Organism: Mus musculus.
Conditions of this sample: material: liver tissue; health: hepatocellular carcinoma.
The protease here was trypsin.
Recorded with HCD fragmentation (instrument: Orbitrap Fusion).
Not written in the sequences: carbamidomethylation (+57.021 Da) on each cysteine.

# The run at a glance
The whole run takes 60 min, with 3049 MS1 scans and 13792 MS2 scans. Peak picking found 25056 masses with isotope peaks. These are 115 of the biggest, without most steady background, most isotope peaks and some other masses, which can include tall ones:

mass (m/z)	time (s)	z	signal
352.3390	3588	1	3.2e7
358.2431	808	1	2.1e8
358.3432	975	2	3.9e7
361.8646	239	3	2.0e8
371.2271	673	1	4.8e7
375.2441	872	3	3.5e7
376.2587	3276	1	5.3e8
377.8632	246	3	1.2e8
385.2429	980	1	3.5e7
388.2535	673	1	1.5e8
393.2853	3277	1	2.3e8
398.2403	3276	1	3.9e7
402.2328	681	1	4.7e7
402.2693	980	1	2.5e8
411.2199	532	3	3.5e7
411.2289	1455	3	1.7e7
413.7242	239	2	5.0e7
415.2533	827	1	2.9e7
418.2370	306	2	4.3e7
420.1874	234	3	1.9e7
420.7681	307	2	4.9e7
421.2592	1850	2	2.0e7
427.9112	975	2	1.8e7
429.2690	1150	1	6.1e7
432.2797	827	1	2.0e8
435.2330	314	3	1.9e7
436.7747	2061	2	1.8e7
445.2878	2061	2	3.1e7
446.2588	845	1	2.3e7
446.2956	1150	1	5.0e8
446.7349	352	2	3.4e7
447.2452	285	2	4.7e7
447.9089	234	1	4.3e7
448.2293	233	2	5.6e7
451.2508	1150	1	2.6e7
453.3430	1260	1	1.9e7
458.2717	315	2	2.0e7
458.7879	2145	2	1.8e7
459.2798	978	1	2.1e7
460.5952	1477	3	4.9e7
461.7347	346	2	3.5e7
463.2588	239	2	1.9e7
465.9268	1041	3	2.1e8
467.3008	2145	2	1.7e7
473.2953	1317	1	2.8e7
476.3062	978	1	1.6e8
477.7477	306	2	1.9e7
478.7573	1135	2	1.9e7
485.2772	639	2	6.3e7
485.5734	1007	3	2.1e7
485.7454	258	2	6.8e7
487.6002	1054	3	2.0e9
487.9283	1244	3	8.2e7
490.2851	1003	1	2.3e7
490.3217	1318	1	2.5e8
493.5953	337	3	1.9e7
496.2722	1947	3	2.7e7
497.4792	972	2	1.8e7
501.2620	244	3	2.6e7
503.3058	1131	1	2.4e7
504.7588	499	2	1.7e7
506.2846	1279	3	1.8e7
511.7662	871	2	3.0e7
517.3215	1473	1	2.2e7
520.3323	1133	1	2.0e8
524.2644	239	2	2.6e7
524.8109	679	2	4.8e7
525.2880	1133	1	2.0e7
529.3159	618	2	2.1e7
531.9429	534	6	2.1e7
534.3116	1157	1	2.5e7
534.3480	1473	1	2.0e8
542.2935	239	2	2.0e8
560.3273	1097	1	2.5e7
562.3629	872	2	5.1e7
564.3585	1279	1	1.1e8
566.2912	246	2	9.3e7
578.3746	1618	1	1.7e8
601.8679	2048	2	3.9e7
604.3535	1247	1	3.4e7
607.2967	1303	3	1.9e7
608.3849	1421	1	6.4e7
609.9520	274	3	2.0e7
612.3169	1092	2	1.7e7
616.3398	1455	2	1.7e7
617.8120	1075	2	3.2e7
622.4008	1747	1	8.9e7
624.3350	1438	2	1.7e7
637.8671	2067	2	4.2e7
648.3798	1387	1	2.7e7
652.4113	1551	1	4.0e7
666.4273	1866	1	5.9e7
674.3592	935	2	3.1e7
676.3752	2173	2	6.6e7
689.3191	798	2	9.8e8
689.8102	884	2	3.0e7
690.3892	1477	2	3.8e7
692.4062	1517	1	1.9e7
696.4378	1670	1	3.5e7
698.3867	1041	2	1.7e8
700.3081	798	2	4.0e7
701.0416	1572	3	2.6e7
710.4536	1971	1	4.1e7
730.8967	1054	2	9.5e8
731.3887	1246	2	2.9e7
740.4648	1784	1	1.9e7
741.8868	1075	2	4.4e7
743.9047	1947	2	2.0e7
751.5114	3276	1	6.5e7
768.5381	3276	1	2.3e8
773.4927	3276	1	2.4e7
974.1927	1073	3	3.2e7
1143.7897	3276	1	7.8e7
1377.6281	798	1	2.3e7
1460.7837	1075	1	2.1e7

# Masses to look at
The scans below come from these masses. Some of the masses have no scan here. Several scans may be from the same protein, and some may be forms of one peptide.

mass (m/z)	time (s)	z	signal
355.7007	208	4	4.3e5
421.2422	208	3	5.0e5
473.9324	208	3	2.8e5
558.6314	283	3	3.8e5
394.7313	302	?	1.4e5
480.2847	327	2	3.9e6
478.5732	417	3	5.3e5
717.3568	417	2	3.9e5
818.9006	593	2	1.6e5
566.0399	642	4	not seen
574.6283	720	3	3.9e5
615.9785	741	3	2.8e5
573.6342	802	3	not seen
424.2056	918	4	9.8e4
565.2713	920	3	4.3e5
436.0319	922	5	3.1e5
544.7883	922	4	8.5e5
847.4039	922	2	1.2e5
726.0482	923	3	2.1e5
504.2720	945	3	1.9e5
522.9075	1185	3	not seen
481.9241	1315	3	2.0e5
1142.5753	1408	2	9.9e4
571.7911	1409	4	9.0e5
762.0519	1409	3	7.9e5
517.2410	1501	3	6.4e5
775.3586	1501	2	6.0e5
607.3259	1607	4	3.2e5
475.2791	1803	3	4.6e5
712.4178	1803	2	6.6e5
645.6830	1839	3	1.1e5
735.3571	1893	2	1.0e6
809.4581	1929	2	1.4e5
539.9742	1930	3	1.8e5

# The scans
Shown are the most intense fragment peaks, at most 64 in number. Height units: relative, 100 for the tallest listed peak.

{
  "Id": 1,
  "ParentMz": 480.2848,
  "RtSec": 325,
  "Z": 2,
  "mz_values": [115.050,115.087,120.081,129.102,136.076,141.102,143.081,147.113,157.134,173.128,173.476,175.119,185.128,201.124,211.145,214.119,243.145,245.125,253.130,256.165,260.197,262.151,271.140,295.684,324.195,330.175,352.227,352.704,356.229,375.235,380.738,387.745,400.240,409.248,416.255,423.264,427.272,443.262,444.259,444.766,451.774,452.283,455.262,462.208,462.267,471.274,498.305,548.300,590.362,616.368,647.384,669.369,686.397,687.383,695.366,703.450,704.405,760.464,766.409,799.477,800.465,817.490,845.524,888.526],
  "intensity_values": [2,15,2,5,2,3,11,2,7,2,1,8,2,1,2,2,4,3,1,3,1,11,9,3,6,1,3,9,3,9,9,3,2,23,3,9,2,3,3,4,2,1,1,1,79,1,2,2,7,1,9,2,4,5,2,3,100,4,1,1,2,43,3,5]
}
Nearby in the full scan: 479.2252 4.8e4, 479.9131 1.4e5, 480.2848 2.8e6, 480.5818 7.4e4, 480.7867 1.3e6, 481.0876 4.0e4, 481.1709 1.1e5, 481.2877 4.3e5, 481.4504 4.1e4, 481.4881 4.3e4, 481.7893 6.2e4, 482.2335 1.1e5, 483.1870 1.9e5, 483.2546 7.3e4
Ion assignments: 115.087 (a_2); 143.081 (b_2); 157.134 (int(AI-CO)); 173.128 (int(SL-CO)); 175.119 (y_1); 185.128 (int(AI)); 201.124 (int(SL)); 245.125 (y_2-NH3); 256.165 (b_3); 262.151 (y_2); 330.175 (int(K[+114.0429]S)); 352.704 (y_5^2); 356.229 (int(IK[+114.0429])); 375.235 (y_3); 400.240 (y_6-H2O^2); 409.248 (y_6^2); 443.262 (int(IK[+114.0429]S)); 444.259 (y_4-H2O); 444.766 (y_7^2); 462.267 (y_4); 498.305 (b_4); 686.397 (y_5-H2O); 687.383 (y_5-NH3); 704.405 (y_5); 799.477 (y_6-H2O); 800.465 (y_6-NH3); 817.490 (y_6); 888.526 (y_7)
Possible identities:
1. AAIK[+114.0429]SLSR (near certain, 99%)
Protein: 26S proteasome non-ATPase regulatory subunit 5 (Psmd5, Q8BJY1)

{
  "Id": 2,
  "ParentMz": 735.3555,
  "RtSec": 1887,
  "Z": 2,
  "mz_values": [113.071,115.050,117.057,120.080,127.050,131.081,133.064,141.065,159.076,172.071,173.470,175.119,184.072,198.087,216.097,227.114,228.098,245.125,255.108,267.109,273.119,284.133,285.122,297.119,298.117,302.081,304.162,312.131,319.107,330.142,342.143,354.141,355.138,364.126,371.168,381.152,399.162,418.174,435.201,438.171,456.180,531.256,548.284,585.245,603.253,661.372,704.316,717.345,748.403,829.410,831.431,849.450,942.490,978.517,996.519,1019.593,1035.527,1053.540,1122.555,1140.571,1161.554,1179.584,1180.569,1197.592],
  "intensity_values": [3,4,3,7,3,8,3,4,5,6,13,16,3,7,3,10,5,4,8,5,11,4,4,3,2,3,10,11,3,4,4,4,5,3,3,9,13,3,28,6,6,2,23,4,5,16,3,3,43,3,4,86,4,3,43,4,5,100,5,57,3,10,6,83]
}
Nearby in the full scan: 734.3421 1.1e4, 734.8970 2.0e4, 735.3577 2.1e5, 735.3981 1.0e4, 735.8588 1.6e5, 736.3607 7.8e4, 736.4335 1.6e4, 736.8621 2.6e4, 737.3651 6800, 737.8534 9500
Ion assignments: no assignments
Possible identities: no reliable match

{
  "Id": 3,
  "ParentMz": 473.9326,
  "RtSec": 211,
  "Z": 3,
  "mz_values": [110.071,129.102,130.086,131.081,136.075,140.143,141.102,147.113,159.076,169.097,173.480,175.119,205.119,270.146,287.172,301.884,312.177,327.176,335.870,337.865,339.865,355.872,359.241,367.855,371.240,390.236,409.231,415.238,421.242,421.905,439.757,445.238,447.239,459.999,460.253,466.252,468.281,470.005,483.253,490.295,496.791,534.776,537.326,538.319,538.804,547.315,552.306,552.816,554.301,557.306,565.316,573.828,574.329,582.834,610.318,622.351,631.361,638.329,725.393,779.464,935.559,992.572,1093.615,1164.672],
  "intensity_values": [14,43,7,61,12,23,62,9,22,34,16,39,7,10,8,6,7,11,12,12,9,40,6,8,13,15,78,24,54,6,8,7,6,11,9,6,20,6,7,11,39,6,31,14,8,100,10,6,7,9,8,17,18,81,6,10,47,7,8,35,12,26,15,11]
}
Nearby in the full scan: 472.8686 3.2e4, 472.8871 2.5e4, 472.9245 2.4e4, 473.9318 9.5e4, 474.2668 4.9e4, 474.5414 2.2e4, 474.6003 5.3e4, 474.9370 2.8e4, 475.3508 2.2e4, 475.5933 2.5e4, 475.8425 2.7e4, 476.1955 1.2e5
Ion assignments: 110.071 (imm(H)); 131.081 (a_2); 141.102 (int(AP-CO)); 159.076 (b_2); 169.097 (int(AP)); 175.119 (y_1); 205.119 (y_3^2); 270.146 (int(PAT)); 312.177 (y_2); 371.240 (int(K[+114.0429]K)); 390.236 (y_5^2); 409.231 (y_3); 421.242 (y_11^3); 468.281 (y_7^2); 483.253 (int(PATGGV)); 496.791 (y_8^2); 537.326 (y_4); 538.804 (y_9-NH3^2); 547.315 (y_9^2); 573.828 (y_10-H2O^2); 574.329 (y_10-H2O^2 iso1); 582.834 (y_10^2); 622.351 (y_11-H2O^2); 631.361 (y_11^2); 779.464 (y_5); 935.559 (y_7); 992.572 (y_8); 1093.615 (y_9)
Possible identities:
1. SAPATGGVK[+114.0429]KPHR (near certain, 98%)
Protein: Histone H3.1 (H3c1, P68433) (or a close relative)

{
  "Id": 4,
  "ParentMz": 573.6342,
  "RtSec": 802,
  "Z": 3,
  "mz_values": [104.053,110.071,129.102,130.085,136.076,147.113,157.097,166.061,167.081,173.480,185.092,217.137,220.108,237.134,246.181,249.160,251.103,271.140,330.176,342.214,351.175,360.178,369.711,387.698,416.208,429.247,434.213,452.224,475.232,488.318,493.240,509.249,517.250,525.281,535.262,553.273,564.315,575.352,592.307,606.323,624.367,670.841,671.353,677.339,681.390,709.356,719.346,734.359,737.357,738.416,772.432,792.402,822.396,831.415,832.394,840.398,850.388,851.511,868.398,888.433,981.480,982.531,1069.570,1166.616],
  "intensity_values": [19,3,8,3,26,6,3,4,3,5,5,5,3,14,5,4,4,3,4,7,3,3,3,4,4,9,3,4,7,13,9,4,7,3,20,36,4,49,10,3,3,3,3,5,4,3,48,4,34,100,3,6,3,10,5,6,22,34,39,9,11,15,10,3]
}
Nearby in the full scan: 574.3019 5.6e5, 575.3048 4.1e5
Ion assignments: 104.053 (imm(M)); 110.071 (imm(H)); 129.102 (y_1-H2O); 130.085 (y_1-NH3); 136.076 (imm(Y)); 147.113 (y_1); 157.097 (int(PS-CO)); 167.081 (int(PS-H2O)); 185.092 (int(PS)); 237.134 (b_2); 246.181 (y_2); 251.103 (int(YS)); 330.176 (int(SK[+114.0429])); 342.214 (int(K[+114.0429]V)); 351.175 (b_4); 360.178 (b_8-H2O^2); 369.711 (y_5^2); 429.247 (int(SK[+114.0429]V)); 434.213 (b_5-H2O); 452.224 (b_5); 475.232 (int(YSK[+114.0429]-H2O)); 488.318 (y_3); 493.240 (int(YSK[+114.0429])); 525.281 (a_6); 535.262 (b_6-H2O); 553.273 (b_6); 575.352 (y_4); 592.307 (int(YSK[+114.0429]V)); 606.323 (int(IYSK[+114.0429])); 719.346 (b_8-H2O); 737.357 (b_8); 738.416 (y_5); 840.398 (a_9); 850.388 (b_9-H2O); 851.511 (y_6); 868.398 (b_9); 981.480 (b_10); 982.531 (y_7); 1069.570 (y_8); 1166.616 (y_9)
Possible identities:
1. VHGGTTPSMIYSK[+114.0429]VK (near certain, 99%)
Protein: E3 ubiquitin-protein ligase RNF213 (Rnf213, E9Q555)

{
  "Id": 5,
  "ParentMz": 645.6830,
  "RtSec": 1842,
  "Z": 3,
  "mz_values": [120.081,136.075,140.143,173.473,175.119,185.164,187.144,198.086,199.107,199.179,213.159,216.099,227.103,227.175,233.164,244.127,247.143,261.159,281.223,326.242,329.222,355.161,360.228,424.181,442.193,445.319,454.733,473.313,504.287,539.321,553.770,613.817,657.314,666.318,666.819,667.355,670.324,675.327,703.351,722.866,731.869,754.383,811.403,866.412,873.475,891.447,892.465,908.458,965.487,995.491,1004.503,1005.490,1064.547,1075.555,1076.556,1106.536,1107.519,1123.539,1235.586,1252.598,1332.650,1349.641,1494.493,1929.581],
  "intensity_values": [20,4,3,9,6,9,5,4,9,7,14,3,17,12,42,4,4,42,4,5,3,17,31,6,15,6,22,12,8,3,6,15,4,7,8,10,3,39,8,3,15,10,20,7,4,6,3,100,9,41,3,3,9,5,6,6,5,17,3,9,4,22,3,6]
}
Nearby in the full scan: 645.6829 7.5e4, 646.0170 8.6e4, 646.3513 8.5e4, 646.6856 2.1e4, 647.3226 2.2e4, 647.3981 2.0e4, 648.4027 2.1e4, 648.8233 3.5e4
Ion assignments: 120.081 (imm(F)); 136.075 (imm(Y)); 175.119 (y_1); 185.164 (int(VL-CO)); 198.086 (int(QS-H2O)); 199.107 (int(PE-CO)); 199.179 (int(LL-CO)); 213.159 (int(VL)); 216.099 (int(QS)); 227.103 (int(PE)); 227.175 (int(LL)); 233.164 (a_2); 247.143 (int(FV)); 261.159 (b_2); 326.242 (int(VLL)); 355.161 (int(PEQ)); 360.228 (b_3); 442.193 (int(PEQS)); 445.319 (a_4); 454.733 (y_7^2); 473.313 (b_4); 504.287 (y_3); 553.770 (y_9-NH3^2); 666.318 (y_11-H2O^2); 666.819 (y_11-NH3^2); 667.355 (y_4); 675.327 (y_11^2); 722.866 (y_12-H2O^2); 731.869 (y_12^2); 754.383 (y_5); 811.403 (y_6); 908.458 (y_7); 995.491 (y_8); 1106.536 (y_9-NH3); 1123.539 (y_9); 1252.598 (y_10); 1349.641 (y_11)
Possible identities:
1. LFVLLPEQSPGSYSK[+114.0429]R (near certain, 99%)
Protein: Ubiquitin carboxyl-terminal hydrolase 47 (Usp47, Q8BY87)

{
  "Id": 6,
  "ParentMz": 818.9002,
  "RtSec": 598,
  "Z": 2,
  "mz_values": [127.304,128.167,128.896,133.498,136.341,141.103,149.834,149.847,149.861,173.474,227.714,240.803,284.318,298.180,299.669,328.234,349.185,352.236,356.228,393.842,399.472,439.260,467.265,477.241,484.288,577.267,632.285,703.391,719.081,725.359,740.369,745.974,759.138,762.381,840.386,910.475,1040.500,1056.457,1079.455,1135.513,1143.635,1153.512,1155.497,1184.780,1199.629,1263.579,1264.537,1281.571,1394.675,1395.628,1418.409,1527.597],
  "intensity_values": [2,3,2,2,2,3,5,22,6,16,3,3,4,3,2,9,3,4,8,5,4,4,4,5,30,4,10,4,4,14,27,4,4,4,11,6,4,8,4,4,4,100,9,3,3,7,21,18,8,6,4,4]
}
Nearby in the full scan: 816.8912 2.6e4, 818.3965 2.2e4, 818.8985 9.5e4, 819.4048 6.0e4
Ion assignments: 328.234 (a_2); 349.185 (y_3); 356.228 (b_2); 467.265 (b_3-NH3); 477.241 (y_4); 484.288 (b_3); 577.267 (y_10^2); 632.285 (y_11-H2O^2); 725.359 (y_6); 840.386 (y_7); 1056.457 (y_9); 1135.513 (y_10-H2O); 1153.512 (y_10); 1263.579 (y_11-H2O); 1264.537 (y_11-NH3); 1281.571 (y_11); 1394.675 (y_12)
Possible identities:
1. K[+114.0429]LQPTDDFTQSSR (near certain, 99%)
Protein: Phenazine biosynthesis-like domain-containing protein 2 (Pbld2, Q9CXN7)

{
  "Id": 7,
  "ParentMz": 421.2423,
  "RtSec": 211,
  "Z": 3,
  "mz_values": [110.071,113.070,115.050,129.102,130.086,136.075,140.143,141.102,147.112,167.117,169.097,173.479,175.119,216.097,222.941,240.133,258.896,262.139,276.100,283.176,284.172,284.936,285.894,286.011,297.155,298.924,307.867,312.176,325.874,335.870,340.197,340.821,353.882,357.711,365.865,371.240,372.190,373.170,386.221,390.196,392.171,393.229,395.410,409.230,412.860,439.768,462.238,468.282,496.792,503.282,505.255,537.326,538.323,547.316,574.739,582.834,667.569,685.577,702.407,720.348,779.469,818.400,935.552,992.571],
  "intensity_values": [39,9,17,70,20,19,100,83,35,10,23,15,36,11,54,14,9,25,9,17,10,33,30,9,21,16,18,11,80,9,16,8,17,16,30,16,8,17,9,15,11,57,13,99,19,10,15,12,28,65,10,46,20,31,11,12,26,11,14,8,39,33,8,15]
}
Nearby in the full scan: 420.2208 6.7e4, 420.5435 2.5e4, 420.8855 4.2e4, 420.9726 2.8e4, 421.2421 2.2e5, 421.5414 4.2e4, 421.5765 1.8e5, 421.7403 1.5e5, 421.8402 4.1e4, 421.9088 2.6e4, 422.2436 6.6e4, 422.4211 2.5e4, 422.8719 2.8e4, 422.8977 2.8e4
Relative to scan 3, this peptide measures about 158.07 Da lighter. The two peak together, so the shorter may have broken off the longer in the ion source. Recurring here: scan 3's y_4, y_5, y_7, y_7^2, y_8, y_8^2, y_9^2 and y_10^2.
Ion assignments: 110.071 (imm(H)); 141.102 (a_2); 169.097 (b_2); 175.119 (y_1); 216.097 (int(TGG)); 312.176 (y_2); 409.230 (y_3); 439.768 (y_6^2); 468.282 (y_7^2); 496.792 (y_8^2); 537.326 (y_4); 547.316 (y_9^2); 582.834 (y_10^2); 779.469 (y_5); 935.552 (y_7); 992.571 (y_8)
Possible identities:
1. PATGGVK[+114.0429]KPHR (near certain, 98%)
Protein: Histone H3.1 (H3c1, P68433) (or a close relative)

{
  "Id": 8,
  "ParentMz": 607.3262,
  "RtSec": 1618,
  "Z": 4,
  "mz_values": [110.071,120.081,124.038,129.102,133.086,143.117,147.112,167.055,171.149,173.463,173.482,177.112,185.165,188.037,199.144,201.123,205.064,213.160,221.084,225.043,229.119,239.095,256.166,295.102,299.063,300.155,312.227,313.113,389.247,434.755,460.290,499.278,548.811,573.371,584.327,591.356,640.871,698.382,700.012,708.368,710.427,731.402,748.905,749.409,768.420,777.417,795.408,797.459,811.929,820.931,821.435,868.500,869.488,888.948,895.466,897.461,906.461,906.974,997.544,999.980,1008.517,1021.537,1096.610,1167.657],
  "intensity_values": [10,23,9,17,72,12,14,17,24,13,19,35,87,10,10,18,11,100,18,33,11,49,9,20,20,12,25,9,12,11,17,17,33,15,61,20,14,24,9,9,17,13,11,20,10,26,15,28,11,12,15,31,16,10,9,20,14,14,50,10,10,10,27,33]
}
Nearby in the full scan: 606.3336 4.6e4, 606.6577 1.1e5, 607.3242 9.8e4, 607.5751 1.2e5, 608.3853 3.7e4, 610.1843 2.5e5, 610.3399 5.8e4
Ion assignments: 110.071 (imm(H)); 129.102 (y_1-H2O); 147.112 (y_1); 171.149 (int(VV-CO)); 185.165 (a_2); 199.144 (int(VV)); 201.123 (int(DI-CO)); 205.064 (int(GM[+15.9949])); 213.160 (b_2); 229.119 (int(DI)); 256.166 (int(VVG)); 300.155 (int(DIA)); 312.227 (b_3); 389.247 (y_2); 434.755 (y_7^2); 460.290 (y_3); 499.278 (y_8^2); 548.811 (y_9^2); 573.371 (y_4); 584.327 (y_10^2); 640.871 (y_11^2); 698.382 (y_12^2); 710.427 (y_5); 748.905 (y_13^2); 749.409 (y_13^2 iso1); 768.420 (b_8-H2O); 777.417 (y_14^2); 797.459 (y_6); 811.929 (y_15-H2O^2); 820.931 (y_15^2); 821.435 (y_15^2 iso1); 868.500 (y_7); 897.461 (y_17-H2O^2); 906.461 (y_17^2); 997.544 (y_8); 999.980 (y_19-NH3^2); 1096.610 (y_9); 1167.657 (y_10)
Possible identities:
1. VLVVGM[+15.9949]GNSGTDIAVEASHLAK[+114.0429]K (very likely, 90%)
Protein: Flavin-containing monooxygenase 1 (Fmo1, P50285)

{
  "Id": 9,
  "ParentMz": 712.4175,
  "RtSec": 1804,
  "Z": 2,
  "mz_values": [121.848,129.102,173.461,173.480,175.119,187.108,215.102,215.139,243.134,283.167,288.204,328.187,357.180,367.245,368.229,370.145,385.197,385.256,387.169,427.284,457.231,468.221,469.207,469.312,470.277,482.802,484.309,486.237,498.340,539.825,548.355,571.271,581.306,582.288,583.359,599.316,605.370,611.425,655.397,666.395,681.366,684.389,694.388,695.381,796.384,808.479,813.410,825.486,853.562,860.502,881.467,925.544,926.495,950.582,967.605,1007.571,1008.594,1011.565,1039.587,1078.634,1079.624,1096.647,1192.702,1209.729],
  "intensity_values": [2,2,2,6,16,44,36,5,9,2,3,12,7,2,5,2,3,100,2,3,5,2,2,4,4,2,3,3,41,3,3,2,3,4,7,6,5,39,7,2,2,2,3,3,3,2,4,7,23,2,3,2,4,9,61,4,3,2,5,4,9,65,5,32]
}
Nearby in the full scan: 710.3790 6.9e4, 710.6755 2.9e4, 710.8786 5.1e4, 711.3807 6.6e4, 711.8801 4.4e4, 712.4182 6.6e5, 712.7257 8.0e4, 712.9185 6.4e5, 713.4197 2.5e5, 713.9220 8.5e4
Ion assignments: 175.119 (y_1); 187.108 (a_2); 215.102 (b_2); 215.139 (int(LE-CO)); 243.134 (int(LE)); 288.204 (y_2); 328.187 (b_3); 357.180 (int(LEN)); 367.245 (y_3-H2O); 368.229 (y_3-NH3); 385.256 (y_3); 427.284 (y_6^2); 457.231 (b_4); 469.312 (int(K[+114.0429]LL)); 484.309 (y_7^2); 498.340 (y_4); 539.825 (y_8-H2O^2); 571.271 (b_5); 583.359 (int(NK[+114.0429]LL)); 599.316 (int(LENK[+114.0429])); 605.370 (y_9^2); 611.425 (y_5); 796.384 (b_6-NH3); 813.410 (b_6); 853.562 (y_6); 926.495 (b_7); 950.582 (y_7-NH3); 967.605 (y_7); 1039.587 (b_8); 1078.634 (y_8-H2O); 1079.624 (y_8-NH3); 1096.647 (y_8); 1192.702 (y_9-NH3); 1209.729 (y_9)
Possible identities:
1. DVLENK[+114.0429]LLPLR (near certain, 99%)
Protein: Dynamin-1 (Dnm1, P39053) (or a close relative)

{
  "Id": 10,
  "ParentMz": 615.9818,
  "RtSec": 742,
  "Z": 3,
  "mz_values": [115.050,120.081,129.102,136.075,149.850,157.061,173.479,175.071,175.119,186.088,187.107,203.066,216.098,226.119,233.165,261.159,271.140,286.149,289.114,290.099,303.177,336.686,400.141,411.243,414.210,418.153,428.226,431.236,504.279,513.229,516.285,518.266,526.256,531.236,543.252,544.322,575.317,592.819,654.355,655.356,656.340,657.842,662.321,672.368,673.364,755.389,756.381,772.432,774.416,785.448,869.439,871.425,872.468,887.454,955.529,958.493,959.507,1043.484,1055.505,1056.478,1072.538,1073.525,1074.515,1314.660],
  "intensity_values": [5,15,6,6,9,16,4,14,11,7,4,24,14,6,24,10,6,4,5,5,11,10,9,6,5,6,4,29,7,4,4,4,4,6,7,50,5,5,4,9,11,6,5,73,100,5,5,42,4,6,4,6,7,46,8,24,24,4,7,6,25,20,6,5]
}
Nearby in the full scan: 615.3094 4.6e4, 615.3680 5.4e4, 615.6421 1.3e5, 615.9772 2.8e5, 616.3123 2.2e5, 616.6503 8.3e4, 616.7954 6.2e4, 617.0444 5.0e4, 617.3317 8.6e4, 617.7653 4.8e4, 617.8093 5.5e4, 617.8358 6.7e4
Ion assignments: 120.081 (imm(F)); 129.102 (y_1-H2O); 216.098 (int(GAS)); 233.165 (a_2); 261.159 (b_2); 336.686 (y_5^2); 428.226 (y_7-NH3^2); 504.279 (y_3); 518.266 (b_5); 575.317 (y_4); 592.819 (y_10^2); 654.355 (y_5-H2O); 656.340 (y_12-NH3^2); 662.321 (b_7); 672.368 (y_5); 785.448 (y_6); 872.468 (y_7); 959.507 (y_8); 1043.484 (b_11-H2O)
Possible identities:
1. FIEGASGPQSSIPAK[+114.0429]DK (near certain, 98%)
Protein: Sodium-dependent phosphate transport protein 2B (Slc34a2, Q9DBP0)

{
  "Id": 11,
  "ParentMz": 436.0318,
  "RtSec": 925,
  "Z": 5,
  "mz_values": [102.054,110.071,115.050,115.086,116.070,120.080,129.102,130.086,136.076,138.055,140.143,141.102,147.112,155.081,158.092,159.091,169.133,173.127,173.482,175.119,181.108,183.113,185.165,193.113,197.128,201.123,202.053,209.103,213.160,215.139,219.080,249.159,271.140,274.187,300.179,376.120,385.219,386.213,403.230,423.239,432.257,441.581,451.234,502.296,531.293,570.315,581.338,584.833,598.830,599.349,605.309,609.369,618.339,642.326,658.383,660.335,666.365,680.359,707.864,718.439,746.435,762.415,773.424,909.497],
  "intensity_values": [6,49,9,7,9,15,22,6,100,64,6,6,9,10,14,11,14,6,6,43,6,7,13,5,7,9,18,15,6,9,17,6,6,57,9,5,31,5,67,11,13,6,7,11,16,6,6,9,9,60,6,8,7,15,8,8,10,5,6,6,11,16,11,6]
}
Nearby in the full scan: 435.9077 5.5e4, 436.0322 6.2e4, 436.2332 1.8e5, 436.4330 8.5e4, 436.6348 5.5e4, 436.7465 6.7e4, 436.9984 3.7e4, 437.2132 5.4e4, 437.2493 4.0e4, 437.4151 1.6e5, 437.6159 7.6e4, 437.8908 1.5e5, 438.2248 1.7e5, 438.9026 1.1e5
Ion assignments: 102.054 (imm(E)); 110.071 (imm(H)); 136.076 (imm(Y)); 155.081 (b_2-CH4SO); 158.092 (y_1-NH3); 169.133 (int(PV-CO)); 175.119 (y_1); 181.108 (int(AH-CO)); 193.113 (y_3-H2O^2); 197.128 (int(PV)); 209.103 (int(AH)); 219.080 (b_2); 274.187 (y_2); 300.179 (y_5^2); 385.219 (y_3-H2O); 403.230 (y_3); 502.296 (y_4); 581.338 (y_5-H2O); 584.833 (y_10^2); 599.349 (y_5); 609.369 (int(PK[+114.0429]VVA)); 707.864 (b_12^2); 746.435 (int(PK[+114.0429]VVAH)); 762.415 (y_6)
Possible identities:
1. AM[+15.9949]LEAHPK[+114.0429]VVAHYPVEVR (very likely, 90%)
Protein: L-gulonolactone oxidase (Gulo, P58710)

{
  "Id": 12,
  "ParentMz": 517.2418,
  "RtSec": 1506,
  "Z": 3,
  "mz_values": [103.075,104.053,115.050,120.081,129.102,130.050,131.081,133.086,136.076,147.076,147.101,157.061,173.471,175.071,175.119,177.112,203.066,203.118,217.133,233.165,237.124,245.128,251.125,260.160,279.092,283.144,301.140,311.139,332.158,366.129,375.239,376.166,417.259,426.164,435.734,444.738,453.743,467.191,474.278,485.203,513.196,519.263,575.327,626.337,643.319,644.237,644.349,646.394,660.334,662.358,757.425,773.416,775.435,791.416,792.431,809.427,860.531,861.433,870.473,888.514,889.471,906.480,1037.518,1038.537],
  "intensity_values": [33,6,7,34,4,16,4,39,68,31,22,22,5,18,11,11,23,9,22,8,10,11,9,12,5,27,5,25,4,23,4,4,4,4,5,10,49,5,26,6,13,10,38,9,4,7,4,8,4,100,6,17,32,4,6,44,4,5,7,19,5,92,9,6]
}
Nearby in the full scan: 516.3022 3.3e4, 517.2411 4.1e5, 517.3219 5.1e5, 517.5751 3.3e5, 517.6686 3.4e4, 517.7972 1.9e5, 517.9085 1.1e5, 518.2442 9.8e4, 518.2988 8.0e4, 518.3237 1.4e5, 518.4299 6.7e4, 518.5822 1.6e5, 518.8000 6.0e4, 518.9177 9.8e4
Ion assignments: 104.053 (imm(M)); 120.081 (imm(F)); 136.076 (imm(Y)); 175.071 (a_2); 175.119 (y_1); 203.066 (b_2); 217.133 (int(PF-CO)); 245.128 (int(PF)); 283.144 (int(YF-CO)); 311.139 (int(YF)); 332.158 (int(PFS)); 366.129 (b_3); 376.166 (int(FMP)); 417.259 (y_2); 426.164 (int(DYF)); 444.738 (y_7-H2O^2); 453.743 (y_7^2); 474.278 (y_3); 485.203 (a_4); 513.196 (b_4); 519.263 (y_8^2); 575.327 (y_4); 644.237 (b_5); 644.349 (y_5-H2O); 662.358 (y_5); 791.416 (y_6-H2O); 809.427 (y_6); 906.480 (y_7); 1037.518 (y_8)
Possible identities:
1. SDYFMPFSTGK[+114.0429]R (near certain, 99%)
Protein: Cytochrome P450 2C50 (Cyp2c50, Q91X77) (or a close relative)

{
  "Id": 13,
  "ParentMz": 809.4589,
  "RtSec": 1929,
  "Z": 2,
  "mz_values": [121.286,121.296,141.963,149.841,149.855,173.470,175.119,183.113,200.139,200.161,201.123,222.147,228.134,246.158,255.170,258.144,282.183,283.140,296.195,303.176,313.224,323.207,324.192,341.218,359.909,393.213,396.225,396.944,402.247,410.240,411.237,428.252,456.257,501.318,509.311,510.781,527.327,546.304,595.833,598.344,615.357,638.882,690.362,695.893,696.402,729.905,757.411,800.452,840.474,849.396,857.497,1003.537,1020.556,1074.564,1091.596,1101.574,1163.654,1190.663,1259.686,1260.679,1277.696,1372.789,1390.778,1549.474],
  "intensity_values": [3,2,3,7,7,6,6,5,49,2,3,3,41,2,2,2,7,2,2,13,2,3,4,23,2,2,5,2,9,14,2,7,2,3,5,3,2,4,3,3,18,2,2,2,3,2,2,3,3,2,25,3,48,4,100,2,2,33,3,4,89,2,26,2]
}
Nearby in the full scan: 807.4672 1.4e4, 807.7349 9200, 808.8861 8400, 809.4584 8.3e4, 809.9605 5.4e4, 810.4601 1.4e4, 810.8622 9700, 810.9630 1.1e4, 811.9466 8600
Ion assignments: 175.119 (y_1); 183.113 (int(LS-H2O)); 200.139 (a_2); 201.123 (int(LS)); 228.134 (b_2); 246.158 (y_2); 258.144 (int(SVA)); 303.176 (y_3); 313.224 (a_3); 323.207 (b_3-H2O); 324.192 (b_3-NH3); 341.218 (b_3); 402.247 (y_4); 410.240 (b_4-H2O); 428.252 (b_4); 456.257 (int(K[+114.0429]NV)); 501.318 (y_5); 509.311 (b_5-H2O); 510.781 (y_8^2); 527.327 (b_5); 546.304 (y_9^2); 595.833 (y_10^2); 615.357 (y_6); 695.893 (y_12^2); 800.452 (p-H2O^2); 840.474 (y_7-NH3); 857.497 (y_7); 1020.556 (y_8); 1074.564 (y_9-NH3); 1091.596 (y_9); 1190.663 (y_10); 1259.686 (y_11-H2O); 1260.679 (y_11-NH3); 1277.696 (y_11); 1372.789 (y_12-H2O); 1390.778 (y_12)
Possible identities:
1. NLLSVAYK[+114.0429]NVVGAR (near certain, 99%)
Protein: 14-3-3 protein beta/alpha (Ywhab, Q9CQV8) (or a close relative)

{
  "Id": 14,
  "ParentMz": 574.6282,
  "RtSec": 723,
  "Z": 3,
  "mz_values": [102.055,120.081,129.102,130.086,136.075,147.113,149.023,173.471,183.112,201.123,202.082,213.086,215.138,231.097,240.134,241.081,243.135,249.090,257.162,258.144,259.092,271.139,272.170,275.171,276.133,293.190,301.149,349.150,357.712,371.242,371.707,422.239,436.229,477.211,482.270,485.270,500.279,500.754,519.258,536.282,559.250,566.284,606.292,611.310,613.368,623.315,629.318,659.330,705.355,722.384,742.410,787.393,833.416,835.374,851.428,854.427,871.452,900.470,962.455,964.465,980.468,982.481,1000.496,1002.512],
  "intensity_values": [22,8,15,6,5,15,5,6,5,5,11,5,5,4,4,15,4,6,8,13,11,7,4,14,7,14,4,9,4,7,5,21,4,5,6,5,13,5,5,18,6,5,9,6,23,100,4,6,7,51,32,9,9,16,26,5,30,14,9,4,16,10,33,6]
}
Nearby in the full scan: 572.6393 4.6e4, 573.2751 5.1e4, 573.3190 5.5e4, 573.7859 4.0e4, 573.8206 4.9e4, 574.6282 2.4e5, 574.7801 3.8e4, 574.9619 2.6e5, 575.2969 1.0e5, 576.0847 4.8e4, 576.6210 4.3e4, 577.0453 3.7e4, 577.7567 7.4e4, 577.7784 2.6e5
Ion assignments: 102.055 (imm(E)); 120.081 (imm(F)); 129.102 (y_1-H2O); 130.086 (y_1-NH3); 147.113 (y_1); 202.082 (int(SN)); 215.138 (int(EL-CO)); 231.097 (int(EE-CO)); 241.081 (int(EE-H2O)); 243.135 (int(EL)); 257.162 (y_2-H2O); 258.144 (y_2-NH3); 259.092 (int(EE)); 275.171 (y_2); 276.133 (int(FQ)); 301.149 (int(VSN)); 349.150 (int(SNF)); 371.242 (b_2); 371.707 (b_5^2); 422.239 (y_3); 436.229 (b_6^2); 477.211 (int(SNFQ)); 482.270 (b_3-H2O); 485.270 (int(K[+114.0429]EL)); 500.279 (b_3); 500.754 (b_7^2); 519.258 (y_4-NH3); 536.282 (y_4); 606.292 (y_5-NH3); 613.368 (b_4); 623.315 (y_5); 705.355 (y_6-NH3); 722.384 (y_6); 742.410 (b_5); 833.416 (y_7-H2O); 851.428 (y_7); 854.427 (b_6-NH3); 871.452 (b_6); 962.455 (y_8-H2O); 980.468 (y_8); 982.481 (b_7-H2O); 1000.496 (b_7)
Possible identities:
1. KK[+114.0429]ELEEEVSNFQK (likely, 70%)
2. K[+114.0429]KELEEEVSNFQK (long shot, 30%)
Protein: Septin-11 (Septin11, Q8C1B7)

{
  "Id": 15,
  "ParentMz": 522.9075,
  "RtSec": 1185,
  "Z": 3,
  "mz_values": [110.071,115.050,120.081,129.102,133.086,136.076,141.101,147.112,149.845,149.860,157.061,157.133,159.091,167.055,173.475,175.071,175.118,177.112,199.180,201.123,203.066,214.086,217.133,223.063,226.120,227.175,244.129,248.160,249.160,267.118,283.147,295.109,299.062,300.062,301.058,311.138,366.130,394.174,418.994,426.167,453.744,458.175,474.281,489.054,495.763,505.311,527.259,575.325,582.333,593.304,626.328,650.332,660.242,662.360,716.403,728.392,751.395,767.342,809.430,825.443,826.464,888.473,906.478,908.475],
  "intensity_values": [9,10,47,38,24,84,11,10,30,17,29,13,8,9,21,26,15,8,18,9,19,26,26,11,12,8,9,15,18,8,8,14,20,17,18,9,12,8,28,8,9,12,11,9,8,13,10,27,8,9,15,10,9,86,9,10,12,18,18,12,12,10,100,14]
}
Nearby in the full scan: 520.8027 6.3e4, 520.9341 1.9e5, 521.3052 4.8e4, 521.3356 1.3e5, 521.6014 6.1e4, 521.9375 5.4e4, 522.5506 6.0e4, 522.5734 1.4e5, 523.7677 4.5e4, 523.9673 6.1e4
Ion assignments: 120.081 (imm(F)); 136.076 (imm(Y)); 175.071 (a_2); 175.118 (y_1); 203.066 (b_2); 267.118 (int(FM[+15.9949]-CO)); 283.147 (int(YF-CO)); 295.109 (int(FM[+15.9949])); 311.138 (int(YF)); 366.130 (b_3); 426.167 (int(DYF)); 453.744 (y_7^2); 458.175 (int(YFM[+15.9949])); 474.281 (y_3); 527.259 (y_8^2); 575.325 (y_4); 660.242 (b_5); 662.360 (y_5); 809.430 (y_6); 888.473 (y_7-H2O); 906.478 (y_7)
Possible identities:
1. SDYFM[+15.9949]PFSTGK[+114.0429]R picked at isotope +1 (near certain, 99%)
Protein: Cytochrome P450 2C50 (Cyp2c50, Q91X77) (or a close relative)

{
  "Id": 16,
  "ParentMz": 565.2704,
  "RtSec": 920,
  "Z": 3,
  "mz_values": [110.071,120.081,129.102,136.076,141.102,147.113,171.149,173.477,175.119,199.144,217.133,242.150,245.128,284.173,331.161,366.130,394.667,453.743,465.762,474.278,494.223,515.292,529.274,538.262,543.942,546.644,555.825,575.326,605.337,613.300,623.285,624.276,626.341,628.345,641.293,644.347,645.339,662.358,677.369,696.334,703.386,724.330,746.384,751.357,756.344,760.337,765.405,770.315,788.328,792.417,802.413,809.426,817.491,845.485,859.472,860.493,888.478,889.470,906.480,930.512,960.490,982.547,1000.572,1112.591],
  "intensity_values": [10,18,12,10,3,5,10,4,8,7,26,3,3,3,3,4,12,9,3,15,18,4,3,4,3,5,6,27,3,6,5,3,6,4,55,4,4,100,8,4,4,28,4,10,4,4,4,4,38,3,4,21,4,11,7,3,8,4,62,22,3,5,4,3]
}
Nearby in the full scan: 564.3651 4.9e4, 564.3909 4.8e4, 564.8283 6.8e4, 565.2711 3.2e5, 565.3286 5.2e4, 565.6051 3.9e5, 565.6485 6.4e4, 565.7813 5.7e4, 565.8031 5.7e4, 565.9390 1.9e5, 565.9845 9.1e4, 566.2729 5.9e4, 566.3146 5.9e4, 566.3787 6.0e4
Compared with scan 12, this peptide measures about 144.09 Da heavier. The peaks in common include that scan's y_1, y_3, y_4, y_5, y_6, y_7 and y_7^2. Shifted by that mass: scan 12's b_5 to 788.328 (b_6 here).
Ion assignments: 120.081 (imm(F)); 136.076 (imm(Y)); 175.119 (y_1); 217.133 (int(PF-CO)); 245.128 (int(PF)); 331.161 (b_3); 366.130 (int(SDY)); 394.667 (b_6^2); 453.743 (y_7^2); 474.278 (y_3); 494.223 (b_4); 543.942 (p-CH4SO^3); 575.326 (y_4); 613.300 (a_5); 623.285 (b_5-H2O); 641.293 (b_5); 644.347 (y_5-H2O); 662.358 (y_5); 724.330 (b_6-CH4SO); 760.337 (a_6); 770.315 (b_6-H2O); 788.328 (b_6); 809.426 (y_6); 906.480 (y_7)
Possible identities:
1. KSDYFM[+15.9949]PFSTGK[+114.0429]R (near certain, 99%)
Protein: Cytochrome P450 2C50 (Cyp2c50, Q91X77) (or a close relative)

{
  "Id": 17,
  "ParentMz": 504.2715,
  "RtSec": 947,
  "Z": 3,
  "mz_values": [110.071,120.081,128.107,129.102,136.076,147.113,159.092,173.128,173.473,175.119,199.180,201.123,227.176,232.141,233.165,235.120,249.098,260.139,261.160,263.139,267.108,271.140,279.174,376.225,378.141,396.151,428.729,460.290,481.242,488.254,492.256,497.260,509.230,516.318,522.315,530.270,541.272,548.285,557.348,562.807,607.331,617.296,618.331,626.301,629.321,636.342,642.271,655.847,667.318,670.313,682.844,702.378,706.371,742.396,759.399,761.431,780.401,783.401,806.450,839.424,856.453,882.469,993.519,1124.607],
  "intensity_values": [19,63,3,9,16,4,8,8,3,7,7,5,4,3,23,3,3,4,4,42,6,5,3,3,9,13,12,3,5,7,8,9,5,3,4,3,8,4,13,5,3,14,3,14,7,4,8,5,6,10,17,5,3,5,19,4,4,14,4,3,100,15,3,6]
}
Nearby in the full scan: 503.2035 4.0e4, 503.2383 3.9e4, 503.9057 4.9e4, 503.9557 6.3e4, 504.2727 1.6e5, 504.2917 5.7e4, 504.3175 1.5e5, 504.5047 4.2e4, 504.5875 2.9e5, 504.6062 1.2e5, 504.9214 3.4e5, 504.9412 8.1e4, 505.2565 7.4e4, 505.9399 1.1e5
Ion assignments: 110.071 (imm(H)); 129.102 (y_1-H2O); 147.113 (y_1); 159.092 (imm(W)); 173.128 (a_2); 201.123 (b_2); 271.140 (y_5^2); 530.270 (int(TWK[+114.0429])); 541.272 (y_5); 562.807 (y_9^2); 618.331 (b_10^2); 655.847 (y_10^2); 670.313 (y_6); 706.371 (y_11^2); 783.401 (y_7); 882.469 (y_8); 1124.607 (y_9)
Possible identities:
1. VTWK[+114.0429]VLEGHAEK (near certain, 99%)
Protein: Lupus La protein homolog (Ssb, P32067)
Probably mixed in: FLEEHPGGEEVLR (3+), giving 175.119 (y_1); 261.160 (b_2); 516.318 (y_4); 702.378 (y_6); 759.399 (y_7); 856.453 (y_8); 993.519 (y_9)

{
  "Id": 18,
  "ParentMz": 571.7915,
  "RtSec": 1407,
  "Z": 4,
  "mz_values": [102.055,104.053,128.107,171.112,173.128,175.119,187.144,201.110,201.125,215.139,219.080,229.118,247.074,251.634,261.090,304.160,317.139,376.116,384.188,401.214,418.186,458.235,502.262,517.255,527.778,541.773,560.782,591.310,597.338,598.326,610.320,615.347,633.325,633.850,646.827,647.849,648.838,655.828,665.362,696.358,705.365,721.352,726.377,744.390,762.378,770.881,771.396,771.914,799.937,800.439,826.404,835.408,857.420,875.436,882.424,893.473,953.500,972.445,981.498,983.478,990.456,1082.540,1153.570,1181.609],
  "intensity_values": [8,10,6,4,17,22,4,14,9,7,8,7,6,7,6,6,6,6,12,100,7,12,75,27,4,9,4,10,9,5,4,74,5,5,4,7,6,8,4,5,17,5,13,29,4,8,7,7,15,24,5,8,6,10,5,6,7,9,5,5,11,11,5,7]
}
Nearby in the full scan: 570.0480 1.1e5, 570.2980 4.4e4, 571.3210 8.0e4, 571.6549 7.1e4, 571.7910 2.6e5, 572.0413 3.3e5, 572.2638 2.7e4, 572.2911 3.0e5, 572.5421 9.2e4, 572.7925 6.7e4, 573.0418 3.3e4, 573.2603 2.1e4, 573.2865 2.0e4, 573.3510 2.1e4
Ion assignments: 102.055 (imm(E)); 104.053 (imm(M)); 173.128 (a_2); 175.119 (y_1); 187.144 (int(LT-CO)); 201.110 (y_3^2); 201.125 (b_2); 215.139 (int(LT)); 219.080 (int(DM-CO)); 229.118 (int(EV)); 247.074 (int(DM)); 251.634 (y_4^2); 261.090 (int(ME)); 304.160 (y_2); 317.139 (int(CR)); 376.116 (int(DME)); 384.188 (y_3-NH3); 401.214 (y_3); 418.186 (int(TCR)); 502.262 (y_4); 517.255 (b_4); 541.773 (b_8^2); 591.310 (b_9^2); 597.338 (y_5-H2O); 615.347 (y_5); 647.849 (b_10^2); 665.362 (int(PPK[+114.0429]EV)); 696.358 (b_11-H2O^2); 705.365 (b_11^2); 726.377 (y_6-H2O); 744.390 (y_6); 762.378 (b_12-NH3^2); 770.881 (b_12^2); 826.404 (b_13-H2O^2); 835.408 (b_13^2); 857.420 (y_7-H2O); 875.436 (y_7); 953.500 (b_7); 972.445 (y_8-H2O); 990.456 (y_8); 1082.540 (b_8); 1181.609 (b_9)
Possible identities:
1. VTCRPPK[+114.0429]EVIDMELTPER (near certain, 99%)
Protein: E3 ubiquitin-protein ligase RNF213 (Rnf213, E9Q555)

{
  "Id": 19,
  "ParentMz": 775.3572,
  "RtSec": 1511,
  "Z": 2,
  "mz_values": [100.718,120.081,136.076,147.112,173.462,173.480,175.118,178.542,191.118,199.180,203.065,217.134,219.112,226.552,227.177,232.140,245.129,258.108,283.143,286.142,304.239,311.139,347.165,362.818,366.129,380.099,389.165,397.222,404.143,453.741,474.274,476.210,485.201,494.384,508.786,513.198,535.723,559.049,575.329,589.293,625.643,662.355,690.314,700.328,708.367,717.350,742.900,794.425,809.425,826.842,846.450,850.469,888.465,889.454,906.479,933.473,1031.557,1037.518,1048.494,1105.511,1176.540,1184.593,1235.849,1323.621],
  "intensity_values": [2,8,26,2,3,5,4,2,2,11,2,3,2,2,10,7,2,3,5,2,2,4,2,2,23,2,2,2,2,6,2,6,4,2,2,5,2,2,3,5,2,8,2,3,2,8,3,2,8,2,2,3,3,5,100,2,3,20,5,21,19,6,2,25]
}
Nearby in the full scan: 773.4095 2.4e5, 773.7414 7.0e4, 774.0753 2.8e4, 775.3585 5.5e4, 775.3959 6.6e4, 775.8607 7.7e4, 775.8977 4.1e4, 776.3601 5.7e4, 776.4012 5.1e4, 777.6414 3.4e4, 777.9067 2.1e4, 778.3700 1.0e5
Same neutral mass as scan 12, at another charge and at about the same time. The peaks in common include scan 12's y_1, y_3, y_4, y_5, y_6, y_7, y_7^2 and y_8.
Ion assignments: 120.081 (imm(F)); 136.076 (imm(Y)); 175.118 (y_1); 203.065 (b_2); 217.134 (int(PF-CO)); 245.129 (int(PF)); 283.143 (int(YF-CO)); 311.139 (int(YF)); 366.129 (b_3); 453.741 (y_7^2); 474.274 (y_3); 485.201 (a_4); 513.198 (b_4); 575.329 (y_4); 662.355 (y_5); 809.425 (y_6); 888.465 (y_7-H2O); 889.454 (y_7-NH3); 906.479 (y_7); 1037.518 (y_8); 1184.593 (y_9)
Possible identities:
1. SDYFMPFSTGK[+114.0429]R (near certain, 99%)
Protein: Cytochrome P450 2C50 (Cyp2c50, Q91X77) (or a close relative)

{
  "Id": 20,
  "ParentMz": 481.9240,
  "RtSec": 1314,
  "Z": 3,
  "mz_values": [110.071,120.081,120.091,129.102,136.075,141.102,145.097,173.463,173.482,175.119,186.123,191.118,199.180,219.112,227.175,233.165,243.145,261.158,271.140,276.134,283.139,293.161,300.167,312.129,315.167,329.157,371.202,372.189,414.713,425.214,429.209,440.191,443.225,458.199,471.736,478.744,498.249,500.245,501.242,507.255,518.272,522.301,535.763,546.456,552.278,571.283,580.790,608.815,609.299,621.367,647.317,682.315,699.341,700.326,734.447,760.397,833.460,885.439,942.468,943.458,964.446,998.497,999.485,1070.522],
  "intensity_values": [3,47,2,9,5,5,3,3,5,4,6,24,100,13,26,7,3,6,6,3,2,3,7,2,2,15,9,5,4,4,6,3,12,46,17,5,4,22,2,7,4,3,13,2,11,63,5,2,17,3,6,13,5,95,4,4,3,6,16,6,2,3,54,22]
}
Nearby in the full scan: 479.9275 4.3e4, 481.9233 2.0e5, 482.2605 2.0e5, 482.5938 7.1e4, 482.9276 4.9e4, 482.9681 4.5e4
Ion assignments: 186.123 (b_2); 243.145 (y_1-H2O); 261.158 (y_1); 283.139 (b_3-H2O); 300.167 (y_5-NH3^2); 372.189 (y_7-NH3^2); 414.713 (b_9^2); 443.225 (b_10^2); 478.744 (b_11^2); 535.763 (b_12^2); 760.397 (y_7); 885.439 (b_10); 998.497 (y_10-NH3); 1070.522 (b_12)
Possible identities:
1. KGDKTPGSGGANLK[+114.0429] (toss-up, 60%)
Protein: C-type natriuretic peptide (Nppc, Q61839), if the peptide is right

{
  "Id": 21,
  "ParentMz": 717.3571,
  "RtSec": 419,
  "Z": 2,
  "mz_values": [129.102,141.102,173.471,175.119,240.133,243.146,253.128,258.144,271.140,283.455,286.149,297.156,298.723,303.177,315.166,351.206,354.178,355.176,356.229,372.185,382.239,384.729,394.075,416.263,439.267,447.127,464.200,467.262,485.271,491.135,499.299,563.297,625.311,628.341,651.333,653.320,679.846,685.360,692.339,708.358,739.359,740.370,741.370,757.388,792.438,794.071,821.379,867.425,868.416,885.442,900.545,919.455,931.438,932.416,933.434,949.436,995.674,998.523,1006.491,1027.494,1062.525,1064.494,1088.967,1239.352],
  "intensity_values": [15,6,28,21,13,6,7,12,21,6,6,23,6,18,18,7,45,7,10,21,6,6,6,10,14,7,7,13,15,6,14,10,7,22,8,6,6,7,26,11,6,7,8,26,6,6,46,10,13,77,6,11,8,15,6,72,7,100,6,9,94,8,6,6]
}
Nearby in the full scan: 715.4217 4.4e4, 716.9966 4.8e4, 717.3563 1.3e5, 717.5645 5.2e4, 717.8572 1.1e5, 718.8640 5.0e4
Ion assignments: 175.119 (y_1); 286.149 (y_2-NH3); 303.177 (y_2); 354.178 (b_2-H2O); 356.229 (int(K[+114.0429]L)); 372.185 (b_2); 416.263 (y_3); 467.262 (b_3-H2O); 485.271 (b_3); 499.299 (y_4-CH4SO); 563.297 (y_4); 628.341 (y_5-CH4SO); 685.360 (p-CH4SO^2); 692.339 (y_5); 708.358 (p-H2O^2); 757.388 (y_6-CH4SO); 821.379 (y_6); 885.442 (y_7-CH4SO); 931.438 (y_7-H2O); 932.416 (y_7-NH3); 949.436 (y_7); 998.523 (y_8-CH4SO); 1062.525 (y_8)
Possible identities:
1. EK[+114.0429]LQEEM[+15.9949]LQR (near certain, 99%)
Protein: Vimentin (Vim, P20152)

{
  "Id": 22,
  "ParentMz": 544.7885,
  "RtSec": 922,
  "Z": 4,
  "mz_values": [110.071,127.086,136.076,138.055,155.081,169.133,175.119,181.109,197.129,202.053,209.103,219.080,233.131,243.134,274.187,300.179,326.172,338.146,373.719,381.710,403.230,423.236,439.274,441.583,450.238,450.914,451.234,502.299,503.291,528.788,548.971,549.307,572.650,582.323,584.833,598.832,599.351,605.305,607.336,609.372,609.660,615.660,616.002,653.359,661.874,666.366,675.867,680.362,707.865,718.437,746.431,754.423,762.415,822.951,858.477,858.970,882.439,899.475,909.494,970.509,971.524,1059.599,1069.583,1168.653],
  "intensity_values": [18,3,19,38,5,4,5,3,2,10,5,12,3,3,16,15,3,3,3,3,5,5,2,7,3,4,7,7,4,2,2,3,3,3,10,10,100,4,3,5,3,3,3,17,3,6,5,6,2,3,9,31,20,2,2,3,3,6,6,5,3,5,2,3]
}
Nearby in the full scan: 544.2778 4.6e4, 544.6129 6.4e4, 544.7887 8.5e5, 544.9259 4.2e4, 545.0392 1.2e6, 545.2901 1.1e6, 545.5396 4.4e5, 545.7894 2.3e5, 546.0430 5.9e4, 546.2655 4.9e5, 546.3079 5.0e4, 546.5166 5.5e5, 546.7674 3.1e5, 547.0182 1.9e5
Same neutral mass as scan 11, in a different charge state and at about the same time. Recurring here: scan 11's y_1, y_2, y_3, y_4, y_5, y_5^2, y_6 and y_10^2.
Ion assignments: 110.071 (imm(H)); 136.076 (imm(Y)); 155.081 (b_2-CH4SO); 169.133 (int(PV-CO)); 175.119 (y_1); 181.109 (int(AH-CO)); 197.129 (int(PV)); 209.103 (int(AH)); 219.080 (b_2); 243.134 (int(LE)); 274.187 (y_2); 300.179 (y_5^2); 326.172 (int(PVE)); 338.146 (int(EAH)); 381.710 (y_6^2); 403.230 (y_3); 450.238 (y_7^2); 451.234 (int(LEAH)); 502.299 (y_4); 528.788 (p-CH4SO^4); 548.971 (y_13^3); 549.307 (y_13^3 iso1); 572.650 (y_14^3); 582.323 (y_5-NH3); 584.833 (y_10^2); 599.351 (y_5); 605.305 (b_6-CH4SO); 609.372 (int(PK[+114.0429]VVA)); 615.660 (y_15^3); 653.359 (y_16^3); 707.865 (b_12^2); 746.431 (int(PK[+114.0429]VVAH)); 754.423 (y_12^2); 762.415 (y_6); 822.951 (y_13^2); 858.477 (y_14^2); 882.439 (y_7-NH3); 899.475 (y_7); 970.509 (y_8); 1069.583 (y_9); 1168.653 (y_10)
Possible identities:
1. AM[+15.9949]LEAHPK[+114.0429]VVAHYPVEVR (near certain, 99%)
Protein: L-gulonolactone oxidase (Gulo, P58710)

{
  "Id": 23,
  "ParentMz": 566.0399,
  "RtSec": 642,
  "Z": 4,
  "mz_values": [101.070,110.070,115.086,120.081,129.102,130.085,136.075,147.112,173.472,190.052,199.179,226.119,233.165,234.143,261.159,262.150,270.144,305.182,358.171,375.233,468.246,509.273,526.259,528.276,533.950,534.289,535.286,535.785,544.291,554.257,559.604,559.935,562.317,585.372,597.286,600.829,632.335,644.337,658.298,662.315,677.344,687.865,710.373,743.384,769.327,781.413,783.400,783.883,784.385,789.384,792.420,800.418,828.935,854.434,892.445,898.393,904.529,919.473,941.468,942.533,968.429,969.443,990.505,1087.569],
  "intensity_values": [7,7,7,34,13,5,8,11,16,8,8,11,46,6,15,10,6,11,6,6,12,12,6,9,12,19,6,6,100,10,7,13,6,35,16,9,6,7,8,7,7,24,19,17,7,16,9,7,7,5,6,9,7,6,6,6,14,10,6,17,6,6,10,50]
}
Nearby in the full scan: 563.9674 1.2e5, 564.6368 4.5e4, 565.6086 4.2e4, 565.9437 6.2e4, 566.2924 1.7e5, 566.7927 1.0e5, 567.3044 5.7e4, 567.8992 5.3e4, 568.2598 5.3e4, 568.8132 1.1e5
Compared with scan 10, the neutral mass is about 415.21 Da heavier. Shared peaks include scan 10's b_2 and b_7. Moved by the same mass, divided by the ion's charge: scan 10's y_3 to 919.473 (y_7 here), y_4 to 990.505 (y_8 here), y_5 to 1087.569 (y_9 here), y_5^2 to 544.291 (y_9^2 here), y_10^2 to 800.418 (y_14^2 here).
Ion assignments: 101.070 (imm(Q)); 120.081 (imm(F)); 129.102 (y_1-H2O); 130.085 (y_1-NH3); 147.112 (y_1); 226.119 (int(PQ)); 233.165 (a_2); 234.143 (y_2); 261.159 (b_2); 305.182 (y_3); 358.171 (int(K[+114.0429]D)); 526.259 (int(PAK[+114.0429]D)); 533.950 (y_14^3); 534.289 (y_14^3 iso1); 535.286 (y_9-H2O^2); 535.785 (y_9-NH3^2); 544.291 (y_9^2); 562.317 (y_5); 600.829 (y_10^2); 644.337 (y_11^2); 662.315 (b_7); 677.344 (y_6); 687.865 (y_12^2); 743.384 (y_13-NH3^2); 783.400 (int(PAK[+114.0429]DKE)); 784.385 (b_15-NH3^2); 800.418 (y_14^2); 828.935 (y_15^2); 919.473 (y_7); 990.505 (y_8); 1087.569 (y_9)
Possible identities:
1. FIEGASGPQSSIPAK[+114.0429]DKEASK (near certain, 98%)
Protein: Sodium-dependent phosphate transport protein 2B (Slc34a2, Q9DBP0)

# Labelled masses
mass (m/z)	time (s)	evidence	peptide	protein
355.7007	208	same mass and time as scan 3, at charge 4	SAPATGGVK[+114.0429]KPHR	H3c1 (or a close relative)
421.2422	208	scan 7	PATGGVK[+114.0429]KPHR	H3c1 (or a close relative)
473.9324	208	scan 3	SAPATGGVK[+114.0429]KPHR	H3c1 (or a close relative)
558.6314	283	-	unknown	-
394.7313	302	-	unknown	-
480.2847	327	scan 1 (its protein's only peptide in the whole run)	AAIK[+114.0429]SLSR	Psmd5 (rests on one peptide)
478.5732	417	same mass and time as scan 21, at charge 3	EK[+114.0429]LQEEM[+15.9949]LQR	Vim
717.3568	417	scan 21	EK[+114.0429]LQEEM[+15.9949]LQR	Vim
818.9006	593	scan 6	K[+114.0429]LQPTDDFTQSSR	Pbld2
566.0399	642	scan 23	FIEGASGPQSSIPAK[+114.0429]DKEASK	Slc34a2
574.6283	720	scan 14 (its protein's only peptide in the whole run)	KK[+114.0429]ELEEEVSNFQK (site uncertain)	Septin11 (rests on one peptide)
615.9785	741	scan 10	FIEGASGPQSSIPAK[+114.0429]DK	Slc34a2
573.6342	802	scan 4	VHGGTTPSMIYSK[+114.0429]VK	Rnf213
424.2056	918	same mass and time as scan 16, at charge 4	KSDYFM[+15.9949]PFSTGK[+114.0429]R	Cyp2c50 (or a close relative)
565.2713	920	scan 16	KSDYFM[+15.9949]PFSTGK[+114.0429]R	Cyp2c50 (or a close relative)
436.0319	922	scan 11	AM[+15.9949]LEAHPK[+114.0429]VVAHYPVEVR	Gulo
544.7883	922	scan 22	AM[+15.9949]LEAHPK[+114.0429]VVAHYPVEVR	Gulo
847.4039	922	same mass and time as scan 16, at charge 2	KSDYFM[+15.9949]PFSTGK[+114.0429]R	Cyp2c50 (or a close relative)
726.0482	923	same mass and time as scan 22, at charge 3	AM[+15.9949]LEAHPK[+114.0429]VVAHYPVEVR	Gulo
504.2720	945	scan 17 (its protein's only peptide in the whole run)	VTWK[+114.0429]VLEGHAEK	Ssb (rests on one peptide)
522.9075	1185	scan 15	SDYFM[+15.9949]PFSTGK[+114.0429]R picked at isotope +1	Cyp2c50 (or a close relative)
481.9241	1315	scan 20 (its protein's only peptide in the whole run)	KGDKTPGSGGANLK[+114.0429] (uncertain)	Nppc, if the peptide is right (rests on one peptide)
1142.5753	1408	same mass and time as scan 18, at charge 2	VTCRPPK[+114.0429]EVIDMELTPER	Rnf213
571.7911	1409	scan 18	VTCRPPK[+114.0429]EVIDMELTPER	Rnf213
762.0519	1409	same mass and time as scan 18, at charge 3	VTCRPPK[+114.0429]EVIDMELTPER	Rnf213
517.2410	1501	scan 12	SDYFMPFSTGK[+114.0429]R	Cyp2c50 (or a close relative)
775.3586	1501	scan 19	SDYFMPFSTGK[+114.0429]R	Cyp2c50 (or a close relative)
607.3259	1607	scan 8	VLVVGM[+15.9949]GNSGTDIAVEASHLAK[+114.0429]K	Fmo1
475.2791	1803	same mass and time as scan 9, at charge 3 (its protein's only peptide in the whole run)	DVLENK[+114.0429]LLPLR	Dnm1 (or a close relative) (rests on one peptide)
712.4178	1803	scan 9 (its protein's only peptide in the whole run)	DVLENK[+114.0429]LLPLR	Dnm1 (or a close relative) (rests on one peptide)
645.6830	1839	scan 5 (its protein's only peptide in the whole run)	LFVLLPEQSPGSYSK[+114.0429]R	Usp47 (rests on one peptide)
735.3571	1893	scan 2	unknown	-
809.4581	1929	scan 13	NLLSVAYK[+114.0429]NVVGAR	Ywhab (or a close relative)
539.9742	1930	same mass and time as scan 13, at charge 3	NLLSVAYK[+114.0429]NVVGAR	Ywhab (or a close relative)

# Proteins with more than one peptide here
- Scans 3 and 7: 2 peptides of Histone H3.1 (H3c1, P68433). These scans cover residues 29-41 of its 136 residues. Each could also come from a close relative.
- Scans 4 and 18: 2 peptides of E3 ubiquitin-protein ligase RNF213 (Rnf213, E9Q555). These scans cover residues 2091-2108 and 2412-2426 of its 5148 residues.
- Scans 10 and 23: 2 peptides of Sodium-dependent phosphate transport protein 2B (Slc34a2, Q9DBP0). These scans cover residues 17-37 of its 697 residues.
- Scans 12, 15, 16 and 19: 2 peptides of Cytochrome P450 2C50 (Cyp2c50, Q91X77). These scans cover residues 421-433 of its 490 residues. Each could also come from a close relative.